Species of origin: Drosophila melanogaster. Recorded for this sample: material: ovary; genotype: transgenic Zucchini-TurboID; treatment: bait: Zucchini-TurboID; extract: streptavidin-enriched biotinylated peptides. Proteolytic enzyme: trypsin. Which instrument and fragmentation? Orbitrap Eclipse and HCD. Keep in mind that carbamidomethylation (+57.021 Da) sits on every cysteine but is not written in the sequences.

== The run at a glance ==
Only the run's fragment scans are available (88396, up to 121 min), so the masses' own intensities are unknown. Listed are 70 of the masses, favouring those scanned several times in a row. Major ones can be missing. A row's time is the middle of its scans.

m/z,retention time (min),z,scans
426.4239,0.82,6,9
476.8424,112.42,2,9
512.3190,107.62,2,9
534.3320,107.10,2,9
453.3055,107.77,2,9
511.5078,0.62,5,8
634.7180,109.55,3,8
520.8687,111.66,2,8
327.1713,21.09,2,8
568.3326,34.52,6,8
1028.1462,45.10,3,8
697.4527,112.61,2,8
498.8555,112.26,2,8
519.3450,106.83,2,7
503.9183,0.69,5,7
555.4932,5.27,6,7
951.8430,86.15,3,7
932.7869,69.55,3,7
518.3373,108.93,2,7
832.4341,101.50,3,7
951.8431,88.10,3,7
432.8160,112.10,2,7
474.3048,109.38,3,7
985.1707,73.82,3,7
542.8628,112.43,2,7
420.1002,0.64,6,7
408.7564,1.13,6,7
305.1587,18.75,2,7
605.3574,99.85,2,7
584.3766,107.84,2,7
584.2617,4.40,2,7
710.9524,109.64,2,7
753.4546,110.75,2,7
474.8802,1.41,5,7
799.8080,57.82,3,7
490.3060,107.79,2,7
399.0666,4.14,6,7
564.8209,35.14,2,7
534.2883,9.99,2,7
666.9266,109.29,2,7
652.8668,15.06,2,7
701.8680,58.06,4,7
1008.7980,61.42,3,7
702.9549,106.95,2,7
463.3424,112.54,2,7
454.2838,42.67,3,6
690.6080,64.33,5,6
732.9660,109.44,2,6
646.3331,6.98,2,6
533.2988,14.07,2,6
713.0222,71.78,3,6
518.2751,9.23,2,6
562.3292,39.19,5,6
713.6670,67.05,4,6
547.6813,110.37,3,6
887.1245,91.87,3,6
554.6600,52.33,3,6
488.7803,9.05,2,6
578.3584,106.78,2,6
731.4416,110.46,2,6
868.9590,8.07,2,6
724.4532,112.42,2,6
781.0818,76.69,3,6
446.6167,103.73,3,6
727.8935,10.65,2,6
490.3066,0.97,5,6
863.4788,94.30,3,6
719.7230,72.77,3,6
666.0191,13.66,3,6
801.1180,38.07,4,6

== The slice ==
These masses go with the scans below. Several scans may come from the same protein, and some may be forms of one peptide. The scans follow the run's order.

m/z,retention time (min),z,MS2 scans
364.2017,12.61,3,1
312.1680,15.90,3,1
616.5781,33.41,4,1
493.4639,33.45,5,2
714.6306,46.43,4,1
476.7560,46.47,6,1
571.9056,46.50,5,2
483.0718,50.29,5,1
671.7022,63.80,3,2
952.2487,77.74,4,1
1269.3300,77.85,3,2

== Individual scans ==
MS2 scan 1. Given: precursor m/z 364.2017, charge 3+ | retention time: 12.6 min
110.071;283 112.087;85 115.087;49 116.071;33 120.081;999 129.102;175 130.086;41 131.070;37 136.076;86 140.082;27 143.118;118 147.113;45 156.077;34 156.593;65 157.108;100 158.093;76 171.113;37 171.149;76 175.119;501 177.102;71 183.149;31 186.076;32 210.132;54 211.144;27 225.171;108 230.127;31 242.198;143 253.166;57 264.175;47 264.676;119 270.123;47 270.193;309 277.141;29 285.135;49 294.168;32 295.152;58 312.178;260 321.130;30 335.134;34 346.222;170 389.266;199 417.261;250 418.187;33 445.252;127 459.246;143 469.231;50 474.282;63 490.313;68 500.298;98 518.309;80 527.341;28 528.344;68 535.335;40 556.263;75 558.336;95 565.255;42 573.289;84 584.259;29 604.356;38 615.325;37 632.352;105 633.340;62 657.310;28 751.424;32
Best hit: RLFTNFHR (prob. 99%)
From: Vibrator, isoform B (vib, A0A0B4KGG5)
Ion assignments: 110.071 [Imm-H], 112.087 [Imm-R-17], 120.081 [Imm-F], 156.593 [y2^2], 157.108 [y1-18], 158.093 [y1-17], 175.119 [y1], 230.127 [y3^2], 242.198 [a2], 253.166 [b2-17], 270.193 [b2], 285.135 [FH internal], 294.168 [y2-18], 295.152 [y2-17], 312.178 [y2], 389.266 [a3], 417.261 [b3], 459.246 [y3], 490.313 [a4], 500.298 [b4-18], 518.309 [b4], 556.263 [y4-17], 573.289 [y4], 604.356 [a5], 615.325 [b5-17], 632.352 [b5], 657.310 [y5-17]

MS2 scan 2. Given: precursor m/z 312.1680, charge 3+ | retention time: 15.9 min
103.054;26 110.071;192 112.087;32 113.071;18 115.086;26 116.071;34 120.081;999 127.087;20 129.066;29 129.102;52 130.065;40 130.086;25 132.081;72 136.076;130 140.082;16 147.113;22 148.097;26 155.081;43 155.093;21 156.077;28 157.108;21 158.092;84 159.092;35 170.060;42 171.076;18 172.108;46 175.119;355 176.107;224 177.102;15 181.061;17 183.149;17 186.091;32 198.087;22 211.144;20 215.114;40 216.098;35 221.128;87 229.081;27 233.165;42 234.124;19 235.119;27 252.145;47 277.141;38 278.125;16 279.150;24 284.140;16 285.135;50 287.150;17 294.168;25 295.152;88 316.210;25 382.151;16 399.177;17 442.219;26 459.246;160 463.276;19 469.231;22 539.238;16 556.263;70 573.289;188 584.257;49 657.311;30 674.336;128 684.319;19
Compared with scan 1, the neutral mass is about 156.10 Da lighter. Recurring here: scan 1's y1, y3 and y4.
Best hit: LFTNFHR (prob. 95%)
From: Vibrator, isoform B (vib, A0A0B4KGG5)
Ion assignments: 110.071 [Imm-H], 112.087 [Imm-R-17], 120.081 [Imm-F], 157.108 [y1-18], 158.092 [y1-17], 175.119 [y1], 198.087 [TN-18 internal], 216.098 [TN internal], 233.165 [a2], 285.135 [FH internal], 287.150 [y4^2], 294.168 [y2-18], 295.152 [y2-17], 399.177 [NFH internal], 442.219 [y3-17], 459.246 [y3], 556.263 [y4-17], 573.289 [y4], 657.311 [y5-17], 674.336 [y5]

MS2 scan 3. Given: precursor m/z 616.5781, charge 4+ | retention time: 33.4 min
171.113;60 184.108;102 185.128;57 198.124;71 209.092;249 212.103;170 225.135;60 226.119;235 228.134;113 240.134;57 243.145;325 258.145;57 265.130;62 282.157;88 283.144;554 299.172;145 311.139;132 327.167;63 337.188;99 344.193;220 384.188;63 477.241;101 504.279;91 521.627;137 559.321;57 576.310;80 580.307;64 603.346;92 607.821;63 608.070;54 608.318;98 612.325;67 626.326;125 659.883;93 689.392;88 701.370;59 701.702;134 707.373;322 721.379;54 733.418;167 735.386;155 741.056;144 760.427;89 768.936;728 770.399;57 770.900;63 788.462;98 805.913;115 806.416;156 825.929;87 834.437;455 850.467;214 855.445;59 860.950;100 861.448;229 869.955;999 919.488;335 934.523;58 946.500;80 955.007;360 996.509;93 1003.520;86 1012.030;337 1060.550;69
Best hit: NKTPNAVAGAVSRAWWRWQHK (prob. 99%)
From: Putative ATP synthase subunit f, mitochondrial (ATPsynF, Q9W141)
Ion assignments: 171.113 [AV internal], 184.108 [PN-28 internal], 212.103 [PN internal], 225.135 [b2-18], 226.119 [b2-17], 228.134 [VAG internal], 240.134 [AVS-18 internal], 243.145 [b2], 258.145 [AVS internal], 299.172 [AVAG internal], 327.167 [b3-17], 344.193 [b3], 384.188 [TPNA internal], 580.307 [y14^3], 608.318 [b6-18], 612.325 [precursor-17^4], 626.326 [b6], 707.373 [y18^3], 741.056 [y19^3], 825.929 [y13-17^2], 834.437 [y13^2], 855.445 [b16^2], 860.950 [y14-18^2], 861.448 [y14-17^2], 869.955 [y14^2], 919.488 [y15^2], 946.500 [y16-17^2], 955.007 [y16^2], 1003.520 [y17-17^2], 1012.030 [y17^2], 1060.550 [y18^2]

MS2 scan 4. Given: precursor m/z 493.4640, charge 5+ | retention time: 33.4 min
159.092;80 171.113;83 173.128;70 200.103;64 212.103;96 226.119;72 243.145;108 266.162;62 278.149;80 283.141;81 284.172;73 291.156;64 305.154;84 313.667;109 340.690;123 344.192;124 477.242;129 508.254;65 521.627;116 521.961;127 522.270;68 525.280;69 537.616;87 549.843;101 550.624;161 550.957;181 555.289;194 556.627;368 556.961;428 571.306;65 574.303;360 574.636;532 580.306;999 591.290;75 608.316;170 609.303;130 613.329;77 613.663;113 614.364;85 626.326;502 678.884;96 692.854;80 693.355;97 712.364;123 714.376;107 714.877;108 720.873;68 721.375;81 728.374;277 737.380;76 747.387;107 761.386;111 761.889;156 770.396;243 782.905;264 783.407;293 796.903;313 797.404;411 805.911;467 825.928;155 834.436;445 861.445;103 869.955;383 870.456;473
The same neutral mass as scan 3, at another charge and at about the same time. Recurring here: that scan's b2, b3, b6, y13^2, y14^2 and y14^3.
Best hit: NKTPNAVAGAVSRAWWRWQHK (prob. 99%)
From: Putative ATP synthase subunit f, mitochondrial (ATPsynF, Q9W141)
Ion assignments: 159.092 [Imm-W], 171.113 [AV internal], 200.103 [AGA internal], 212.103 [PN internal], 226.119 [b2-17], 243.145 [b2], 266.162 [y2-18], 278.149 [b5^2], 283.141 [PNA internal], 284.172 [y2], 305.154 [b6-17^2], 313.667 [b6^2], 344.192 [b3], 537.616 [y12^3], 555.289 [b5], 556.627 [y13^3], 556.961 [y13^3 M+1], 580.306 [y14^3], 608.316 [b6-18], 609.303 [b6-17], 613.329 [y15^3], 613.663 [y15^3 M+1], 626.326 [b6], 712.364 [y10-17^2], 720.873 [y10^2], 721.375 [y10^2 M+1], 737.380 [y5-17], 761.889 [y11-17^2], 825.928 [y13-17^2], 834.436 [y13^2], 861.445 [y14-17^2], 869.955 [y14^2], 870.456 [y14^2 M+1]

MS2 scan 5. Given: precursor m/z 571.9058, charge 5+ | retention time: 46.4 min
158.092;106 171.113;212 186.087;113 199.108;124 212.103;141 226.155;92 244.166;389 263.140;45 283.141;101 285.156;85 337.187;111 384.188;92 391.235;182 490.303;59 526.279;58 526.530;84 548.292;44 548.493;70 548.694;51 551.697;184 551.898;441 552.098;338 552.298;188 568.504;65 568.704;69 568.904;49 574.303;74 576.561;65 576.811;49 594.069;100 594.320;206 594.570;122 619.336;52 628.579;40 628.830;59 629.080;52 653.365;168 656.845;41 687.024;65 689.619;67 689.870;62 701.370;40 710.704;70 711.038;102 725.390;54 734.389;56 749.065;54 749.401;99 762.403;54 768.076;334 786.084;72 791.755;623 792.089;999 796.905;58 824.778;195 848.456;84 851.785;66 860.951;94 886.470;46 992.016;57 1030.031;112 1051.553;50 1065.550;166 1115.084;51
Best hit: TPNAVAGAVSRAWWRWQHKYVFPK (prob. 99%)
From: Putative ATP synthase subunit f, mitochondrial (ATPsynF, Q9W141)
Ion assignments: 171.113 [a2], 199.108 [b2], 226.155 [y2-18], 244.166 [y2], 283.141 [PNA internal], 285.156 [a3], 384.188 [b4], 391.235 [y3], 490.303 [y4], 551.697 [y23^5], 551.898 [y23^5 M+1], 552.098 [y23^5 M+2], 552.298 [y23^5 M+3], 568.504 [precursor-17^5], 568.704 [precursor-17^5 M+1], 568.904 [precursor-17^5 M+2], 653.365 [y5], 725.390 [y16^3], 749.065 [y17^3], 749.401 [y17^3 M+1], 768.076 [y18^3], 791.755 [y19^3], 792.089 [y19^3 M+1], 824.778 [y20^3], 848.456 [y21^3], 886.470 [y22^3]

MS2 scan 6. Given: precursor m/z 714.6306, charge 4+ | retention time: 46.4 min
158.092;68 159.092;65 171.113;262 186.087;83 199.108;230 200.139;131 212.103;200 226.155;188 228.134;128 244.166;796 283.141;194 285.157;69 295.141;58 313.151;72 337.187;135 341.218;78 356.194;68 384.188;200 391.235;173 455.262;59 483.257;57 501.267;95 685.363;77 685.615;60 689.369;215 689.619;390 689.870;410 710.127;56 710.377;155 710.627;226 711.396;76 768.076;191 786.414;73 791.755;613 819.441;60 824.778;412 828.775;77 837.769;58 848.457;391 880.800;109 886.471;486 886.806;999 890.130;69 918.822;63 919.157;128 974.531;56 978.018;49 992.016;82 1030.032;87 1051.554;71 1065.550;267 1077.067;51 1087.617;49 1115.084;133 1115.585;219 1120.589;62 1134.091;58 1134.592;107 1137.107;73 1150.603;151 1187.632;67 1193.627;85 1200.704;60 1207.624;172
The same neutral mass as scan 5, at another charge and at about the same time. The peaks in common include scan 5's b4, y2, y3, y18^3, y19^3, y20^3, y21^3 and y22^3.
Best hit: TPNAVAGAVSRAWWRWQHKYVFPK (prob. 90%)
From: Putative ATP synthase subunit f, mitochondrial (ATPsynF, Q9W141)
Ion assignments: 158.092 [NA-28 internal], 159.092 [Imm-W], 171.113 [a2], 186.087 [NA internal], 199.108 [b2], 212.103 [PN internal], 226.155 [y2-18], 228.134 [VAG internal], 244.166 [y2], 283.141 [PNA internal], 285.157 [a3], 295.141 [b3-18], 313.151 [b3], 356.194 [a4], 384.188 [b4], 391.235 [y3], 455.262 [a5], 483.257 [b5], 689.369 [y23^4], 689.619 [y23^4 M+1], 689.870 [y23^4 M+2], 710.127 [precursor-18^4], 710.377 [precursor-17^4], 710.627 [precursor-17^4 M+1], 768.076 [y18^3], 791.755 [y19^3], 824.778 [y20^3], 848.457 [y21^3], 886.471 [y22^3], 886.806 [y22^3 M+1], 918.822 [y23^3], 919.157 [y23^3 M+1]

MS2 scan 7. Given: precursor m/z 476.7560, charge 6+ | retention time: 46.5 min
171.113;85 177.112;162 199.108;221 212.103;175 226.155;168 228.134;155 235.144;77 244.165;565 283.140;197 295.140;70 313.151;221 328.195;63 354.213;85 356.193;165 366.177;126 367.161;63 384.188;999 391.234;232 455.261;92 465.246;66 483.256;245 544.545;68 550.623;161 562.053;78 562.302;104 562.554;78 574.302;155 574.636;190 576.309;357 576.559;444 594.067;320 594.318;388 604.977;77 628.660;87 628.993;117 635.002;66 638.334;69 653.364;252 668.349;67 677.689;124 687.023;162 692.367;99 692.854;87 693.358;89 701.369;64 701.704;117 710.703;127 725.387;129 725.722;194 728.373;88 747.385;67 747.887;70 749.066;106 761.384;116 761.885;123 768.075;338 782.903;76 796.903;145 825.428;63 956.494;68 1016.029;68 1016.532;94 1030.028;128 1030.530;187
The same neutral mass as scan 5, in a different charge state and at about the same time. Shared peaks include that scan's b2, b4, y2, y3, y5, y16^3, y17^3 and y18^3.
Best hit: TPNAVAGAVSRAWWRWQHKYVFPK (prob. 90%)
From: Putative ATP synthase subunit f, mitochondrial (ATPsynF, Q9W141)
Ion assignments: 171.113 [a2], 199.108 [b2], 226.155 [y2-18], 228.134 [VAG internal], 244.165 [y2], 283.140 [PNA internal], 295.140 [b3-18], 313.151 [b3], 356.193 [a4], 366.177 [b4-18], 367.161 [b4-17], 384.188 [b4], 391.234 [y3], 455.261 [a5], 465.246 [b5-18], 483.256 [b5], 653.364 [y5], 725.387 [y16^3], 725.722 [y16^3 M+1], 749.066 [y17^3], 768.075 [y18^3]

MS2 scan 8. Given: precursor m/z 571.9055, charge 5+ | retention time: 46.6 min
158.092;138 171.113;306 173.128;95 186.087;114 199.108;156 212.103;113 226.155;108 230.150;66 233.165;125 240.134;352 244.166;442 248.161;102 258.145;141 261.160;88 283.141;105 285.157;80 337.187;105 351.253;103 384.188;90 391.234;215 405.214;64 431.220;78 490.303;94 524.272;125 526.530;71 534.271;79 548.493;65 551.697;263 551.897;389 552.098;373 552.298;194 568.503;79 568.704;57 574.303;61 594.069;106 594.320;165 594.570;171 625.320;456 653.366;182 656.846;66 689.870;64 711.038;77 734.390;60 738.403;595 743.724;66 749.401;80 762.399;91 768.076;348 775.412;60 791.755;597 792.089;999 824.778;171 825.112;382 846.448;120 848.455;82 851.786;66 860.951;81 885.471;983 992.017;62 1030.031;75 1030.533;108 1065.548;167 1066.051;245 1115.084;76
The same neutral mass as scan 7, at another charge and at about the same time. The peaks in common include that scan's b2, b4, y2, y3, y5 and y18^3.
Best hit: TPNAVAGAVSRAWWRWQHKYVFPK (prob. 90%)
From: Putative ATP synthase subunit f, mitochondrial (ATPsynF, Q9W141)
Ion assignments: 171.113 [a2], 199.108 [b2], 226.155 [y2-18], 240.134 [AVS-18 internal], 244.166 [y2], 258.145 [AVS internal], 261.160 [y6^3], 283.141 [PNA internal], 285.157 [a3], 384.188 [b4], 391.234 [y3], 490.303 [y4], 551.697 [y23^5], 551.897 [y23^5 M+1], 552.098 [y23^5 M+2], 552.298 [y23^5 M+3], 568.503 [precursor-17^5], 568.704 [precursor-17^5 M+1], 653.366 [y5], 768.076 [y18^3], 791.755 [y19^3], 792.089 [y19^3 M+1], 824.778 [y20^3], 825.112 [y20^3 M+1], 848.455 [y21^3]

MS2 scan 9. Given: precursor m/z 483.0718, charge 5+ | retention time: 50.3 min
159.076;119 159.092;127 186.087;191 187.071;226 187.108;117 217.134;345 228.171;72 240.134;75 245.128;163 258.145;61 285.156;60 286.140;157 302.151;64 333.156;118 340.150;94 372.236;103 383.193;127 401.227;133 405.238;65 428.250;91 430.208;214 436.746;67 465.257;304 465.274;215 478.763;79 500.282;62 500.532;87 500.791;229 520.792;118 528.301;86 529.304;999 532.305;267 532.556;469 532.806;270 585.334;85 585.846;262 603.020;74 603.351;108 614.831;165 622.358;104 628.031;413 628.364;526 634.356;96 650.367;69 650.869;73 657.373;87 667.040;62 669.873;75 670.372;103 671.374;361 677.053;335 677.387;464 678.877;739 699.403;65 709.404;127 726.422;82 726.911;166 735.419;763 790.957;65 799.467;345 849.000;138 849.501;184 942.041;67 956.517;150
Best hit: ADVPFGQVKLGEIGAWLGRRNK (prob. 99%)
From: Putative ATP synthase subunit f, mitochondrial (ATPsynF, Q9W141)
Ion assignments: 159.076 [a2], 159.092 [Imm-W], 186.087 [GQ internal], 187.071 [b2], 217.134 [PF-28 internal], 228.171 [VK internal], 245.128 [PF internal], 258.145 [a3], 285.156 [GQV internal], 286.140 [b3], 302.151 [PFG internal], 333.156 [FGQ internal], 372.236 [y6^2], 383.193 [b4], 428.250 [KLGE internal], 430.208 [PFGQ internal], 465.274 [y7^2], 500.791 [y8^2], 520.792 [y9-17^2], 528.301 [b10^2], 529.304 [y9^2], 585.846 [y10^2], 628.031 [y17^3], 628.364 [y17^3 M+1], 650.367 [y11^2], 650.869 [y11^2 M+1], 657.373 [PFGQVK internal], 669.873 [y12-18^2], 670.372 [y12-18^2 M+1], 677.053 [y18^3], 677.387 [y18^3 M+1], 678.877 [y12^2], 709.404 [y19^3], 726.422 [y13-18^2], 726.911 [y13-17^2], 735.419 [y13^2], 790.957 [y14-17^2], 799.467 [y14^2], 849.000 [y15^2], 849.501 [y15^2 M+1]

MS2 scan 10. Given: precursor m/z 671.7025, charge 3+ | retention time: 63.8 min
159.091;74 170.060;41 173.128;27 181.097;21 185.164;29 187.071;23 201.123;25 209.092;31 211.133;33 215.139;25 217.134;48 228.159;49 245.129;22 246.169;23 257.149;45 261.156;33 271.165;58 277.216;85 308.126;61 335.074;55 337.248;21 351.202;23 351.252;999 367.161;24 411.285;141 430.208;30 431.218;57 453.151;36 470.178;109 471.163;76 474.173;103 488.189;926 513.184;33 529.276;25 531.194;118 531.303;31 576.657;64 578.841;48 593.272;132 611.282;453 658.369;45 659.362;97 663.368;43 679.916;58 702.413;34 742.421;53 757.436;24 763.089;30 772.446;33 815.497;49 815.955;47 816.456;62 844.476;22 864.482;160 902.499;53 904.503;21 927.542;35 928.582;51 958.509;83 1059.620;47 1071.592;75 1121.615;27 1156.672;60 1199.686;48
Best hit: ADVPFGQVKLGEIGAWLGR (prob. 90%)
From: Putative ATP synthase subunit f, mitochondrial (ATPsynF, Q9W141)
Ion assignments: 159.091 [Imm-W], 187.071 [b2], 531.303 [y4], 576.657 [y16^3], 659.362 [y6], 742.421 [y14^2], 772.446 [y7], 815.955 [y15^2], 816.456 [y15^2 M+1], 864.482 [y16^2], 958.509 [y9], 1071.592 [y10], 1199.686 [y11]
Probably mixed in: WPMLIQTLVNK [z=2] - 261.156 [y2], 702.413 [y6], 815.497 [y7], 928.582 [y8], 1059.620 [y9], 1156.672 [y10]

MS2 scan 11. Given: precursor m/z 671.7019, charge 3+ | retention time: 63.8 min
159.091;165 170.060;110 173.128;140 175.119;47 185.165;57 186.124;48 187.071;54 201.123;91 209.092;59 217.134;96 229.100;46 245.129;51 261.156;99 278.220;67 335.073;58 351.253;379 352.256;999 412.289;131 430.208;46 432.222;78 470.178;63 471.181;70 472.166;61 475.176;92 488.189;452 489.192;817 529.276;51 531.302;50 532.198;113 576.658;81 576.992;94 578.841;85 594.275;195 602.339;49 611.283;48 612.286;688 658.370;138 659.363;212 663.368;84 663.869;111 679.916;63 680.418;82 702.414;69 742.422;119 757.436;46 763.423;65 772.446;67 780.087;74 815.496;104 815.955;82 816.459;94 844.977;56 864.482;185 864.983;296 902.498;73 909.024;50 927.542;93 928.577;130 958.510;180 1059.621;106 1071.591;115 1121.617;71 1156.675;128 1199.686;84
Same precursor as scan 10 and at about the same time. Shared peaks include that scan's y7, y9, y10, y11, y14^2, y15^2, y16^2 and y16^3.
Best hit: ADVPFGQVKLGEIGAWLGR (prob. 99%)
From: Putative ATP synthase subunit f, mitochondrial (ATPsynF, Q9W141)
Ion assignments: 159.091 [Imm-W], 175.119 [y1], 187.071 [b2], 531.302 [y4], 576.658 [y16^3], 576.992 [y16^3 M+1], 602.339 [y5], 659.363 [y6], 742.422 [y14^2], 772.446 [y7], 815.955 [y15^2], 816.459 [y15^2 M+1], 864.482 [y16^2], 864.983 [y16^2 M+1], 958.510 [y9], 1071.591 [y10], 1199.686 [y11]
Probably mixed in: WPMLIQTLVNK [z=2] - 261.156 [y2], 702.414 [y6], 815.496 [y7], 928.577 [y8], 1059.621 [y9], 1156.675 [y10]

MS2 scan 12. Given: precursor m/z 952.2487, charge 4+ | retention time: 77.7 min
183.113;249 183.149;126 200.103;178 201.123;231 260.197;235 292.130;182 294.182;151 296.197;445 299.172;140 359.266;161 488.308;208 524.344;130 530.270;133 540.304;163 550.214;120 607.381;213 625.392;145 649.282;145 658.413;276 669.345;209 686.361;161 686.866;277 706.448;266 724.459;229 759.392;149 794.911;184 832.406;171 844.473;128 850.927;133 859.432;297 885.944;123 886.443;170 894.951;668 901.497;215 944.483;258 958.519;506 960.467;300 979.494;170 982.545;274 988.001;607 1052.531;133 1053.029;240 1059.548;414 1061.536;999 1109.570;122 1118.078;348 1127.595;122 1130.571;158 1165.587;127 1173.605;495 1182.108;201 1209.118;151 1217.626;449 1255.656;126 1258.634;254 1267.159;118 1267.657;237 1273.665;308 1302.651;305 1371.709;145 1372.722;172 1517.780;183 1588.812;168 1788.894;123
Best hit: VTLPLTVEEYQVAQLFSVAEASKENTGGGEGIEVLK (prob. 99%)
From: Vibrator, isoform B (vib, A0A0B4KGG5)
Ion assignments: 183.113 [b2-18], 200.103 [AQ internal], 201.123 [b2], 260.197 [y2], 292.130 [YQ internal], 296.197 [b3-18], 299.172 [QVA internal], 359.266 [y3], 488.308 [y4], 524.344 [b5], 540.304 [PLTVE internal], 550.214 [EEYQ internal], 607.381 [b6-18], 625.392 [b6], 658.413 [y6], 669.345 [PLTVEE internal], 706.448 [b7-18], 724.459 [b7], 759.392 [y15^2], 794.911 [y16^2], 844.473 [y8], 850.927 [y17-17^2], 859.432 [y17^2], 885.944 [y18-18^2], 886.443 [y18-17^2], 894.951 [y18^2], 901.497 [y9], 944.483 [y19^2], 958.519 [y10], 979.494 [y20-17^2], 982.545 [b9], 988.001 [y20^2], 1052.531 [y21-18^2], 1053.029 [y21-17^2], 1061.536 [y21^2], 1109.570 [y22-17^2], 1118.078 [y22^2], 1127.595 [b10-18], 1173.605 [y12], 1182.108 [y23^2], 1209.118 [y24-17^2], 1217.626 [y24^2], 1255.656 [b11-18], 1258.634 [y25-17^2], 1267.159 [y25^2], 1267.657 [y25^2 M+1], 1273.665 [b11], 1302.651 [y13], 1372.722 [b12], 1517.780 [y15], 1588.812 [y16], 1788.894 [y18]

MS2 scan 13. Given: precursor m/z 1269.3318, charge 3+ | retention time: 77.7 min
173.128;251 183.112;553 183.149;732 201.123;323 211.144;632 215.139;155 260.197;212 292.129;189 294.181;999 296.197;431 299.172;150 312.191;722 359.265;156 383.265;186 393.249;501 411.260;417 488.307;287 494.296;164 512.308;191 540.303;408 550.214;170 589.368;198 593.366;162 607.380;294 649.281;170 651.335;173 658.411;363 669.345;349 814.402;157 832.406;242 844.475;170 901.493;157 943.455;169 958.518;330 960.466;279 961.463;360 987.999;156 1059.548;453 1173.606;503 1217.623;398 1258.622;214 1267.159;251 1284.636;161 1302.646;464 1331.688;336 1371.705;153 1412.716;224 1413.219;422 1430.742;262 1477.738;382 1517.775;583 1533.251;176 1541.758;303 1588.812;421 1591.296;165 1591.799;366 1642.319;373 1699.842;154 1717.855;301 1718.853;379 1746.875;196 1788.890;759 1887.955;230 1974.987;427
Same neutral mass as scan 12, at another charge and at about the same time. Shared peaks include that scan's y12, y13, y15, y16, y18, y20^2, y24^2 and y25^2.
Best hit: VTLPLTVEEYQVAQLFSVAEASKENTGGGEGIEVLK (prob. 98%)
From: Vibrator, isoform B (vib, A0A0B4KGG5)
Ion assignments: 173.128 [a2], 183.112 [b2-18], 183.149 [LP-28 internal], 201.123 [b2], 211.144 [LP internal], 215.139 [TL internal], 260.197 [y2], 292.129 [YQ internal], 294.181 [TLP-18 internal], 296.197 [b3-18], 299.172 [QVA internal], 312.191 [TLP internal], 359.265 [y3], 383.265 [a4], 393.249 [b4-18], 411.260 [b4], 488.307 [y4], 540.303 [PLTVE internal], 550.214 [EEYQ internal], 607.380 [b6-18], 658.411 [y6], 669.345 [PLTVEE internal], 844.475 [y8], 901.493 [y9], 958.518 [y10], 987.999 [y20^2], 1173.606 [y12], 1217.623 [y24^2], 1267.159 [y25^2], 1284.636 [y13-18], 1302.646 [y13], 1412.716 [y27^2], 1413.219 [y27^2 M+1], 1430.742 [y14], 1517.775 [y15], 1533.251 [y29-17^2], 1541.758 [y29^2], 1588.812 [y16], 1591.296 [y30^2], 1591.799 [y30^2 M+1], 1699.842 [y17-18], 1717.855 [y17], 1718.853 [y17 M+1], 1746.875 [y33^2], 1788.890 [y18], 1887.955 [y19], 1974.987 [y20]

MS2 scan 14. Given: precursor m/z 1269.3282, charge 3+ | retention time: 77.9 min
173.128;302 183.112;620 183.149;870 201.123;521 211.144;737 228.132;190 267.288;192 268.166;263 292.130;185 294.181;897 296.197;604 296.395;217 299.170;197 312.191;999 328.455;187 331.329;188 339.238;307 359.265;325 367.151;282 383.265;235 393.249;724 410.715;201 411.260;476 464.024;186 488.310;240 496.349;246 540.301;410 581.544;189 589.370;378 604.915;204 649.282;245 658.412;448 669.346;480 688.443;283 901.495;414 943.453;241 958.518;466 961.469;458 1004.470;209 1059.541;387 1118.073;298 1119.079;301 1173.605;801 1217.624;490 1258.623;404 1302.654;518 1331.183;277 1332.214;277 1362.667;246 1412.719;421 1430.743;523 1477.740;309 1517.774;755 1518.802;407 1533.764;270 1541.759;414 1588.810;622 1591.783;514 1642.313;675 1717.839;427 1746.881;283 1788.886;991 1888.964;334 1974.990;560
The same neutral mass as scan 12, in a different charge state and at about the same time. The peaks in common include scan 12's y10, y12, y13, y15, y16, y18, y22^2 and y24^2.
Best hit: VTLPLTVEEYQVAQLFSVAEASKENTGGGEGIEVLK (prob. 99%)
From: Vibrator, isoform B (vib, A0A0B4KGG5)
Ion assignments: 173.128 [a2], 183.112 [b2-18], 183.149 [LP-28 internal], 201.123 [b2], 211.144 [LP internal], 228.132 [QV internal], 292.130 [YQ internal], 294.181 [TLP-18 internal], 296.197 [b3-18], 299.170 [QVA internal], 312.191 [TLP internal], 359.265 [y3], 383.265 [a4], 393.249 [b4-18], 411.260 [b4], 488.310 [y4], 540.301 [PLTVE internal], 658.412 [y6], 669.346 [PLTVEE internal], 901.495 [y9], 958.518 [y10], 1118.073 [y22^2], 1173.605 [y12], 1217.624 [y24^2], 1302.654 [y13], 1331.183 [y26^2], 1412.719 [y27^2], 1430.743 [y14], 1517.774 [y15], 1541.759 [y29^2], 1588.810 [y16], 1717.839 [y17], 1746.881 [y33^2], 1788.886 [y18], 1974.990 [y20]

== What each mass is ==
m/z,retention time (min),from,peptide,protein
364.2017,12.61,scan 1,RLFTNFHR,vib
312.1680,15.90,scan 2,LFTNFHR,vib
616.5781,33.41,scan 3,NKTPNAVAGAVSRAWWRWQHK,ATPsynF
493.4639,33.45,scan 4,NKTPNAVAGAVSRAWWRWQHK,ATPsynF
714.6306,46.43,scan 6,TPNAVAGAVSRAWWRWQHKYVFPK,ATPsynF
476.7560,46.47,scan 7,TPNAVAGAVSRAWWRWQHKYVFPK,ATPsynF
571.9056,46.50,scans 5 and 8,TPNAVAGAVSRAWWRWQHKYVFPK,ATPsynF
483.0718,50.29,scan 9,ADVPFGQVKLGEIGAWLGRRNK,ATPsynF
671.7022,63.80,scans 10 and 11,ADVPFGQVKLGEIGAWLGR,ATPsynF
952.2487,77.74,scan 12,VTLPLTVEEYQVAQLFSVAEASKENTGGGEGIEVLK,vib
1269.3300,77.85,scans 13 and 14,VTLPLTVEEYQVAQLFSVAEASKENTGGGEGIEVLK,vib

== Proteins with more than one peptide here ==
- Scans 1, 2, 12, 13 and 14: 3 peptides of Vibrator, isoform B (vib, A0A0B4KGG5). These scans cover residues 8-43 and 221-228 of its 273 residues.
- Scans 3, 4, 5, 6, 7, 8, 9, 10 and 11: 4 peptides of Putative ATP synthase subunit f, mitochondrial (ATPsynF, Q9W141). These scans cover residues 27-72 of its 107 residues.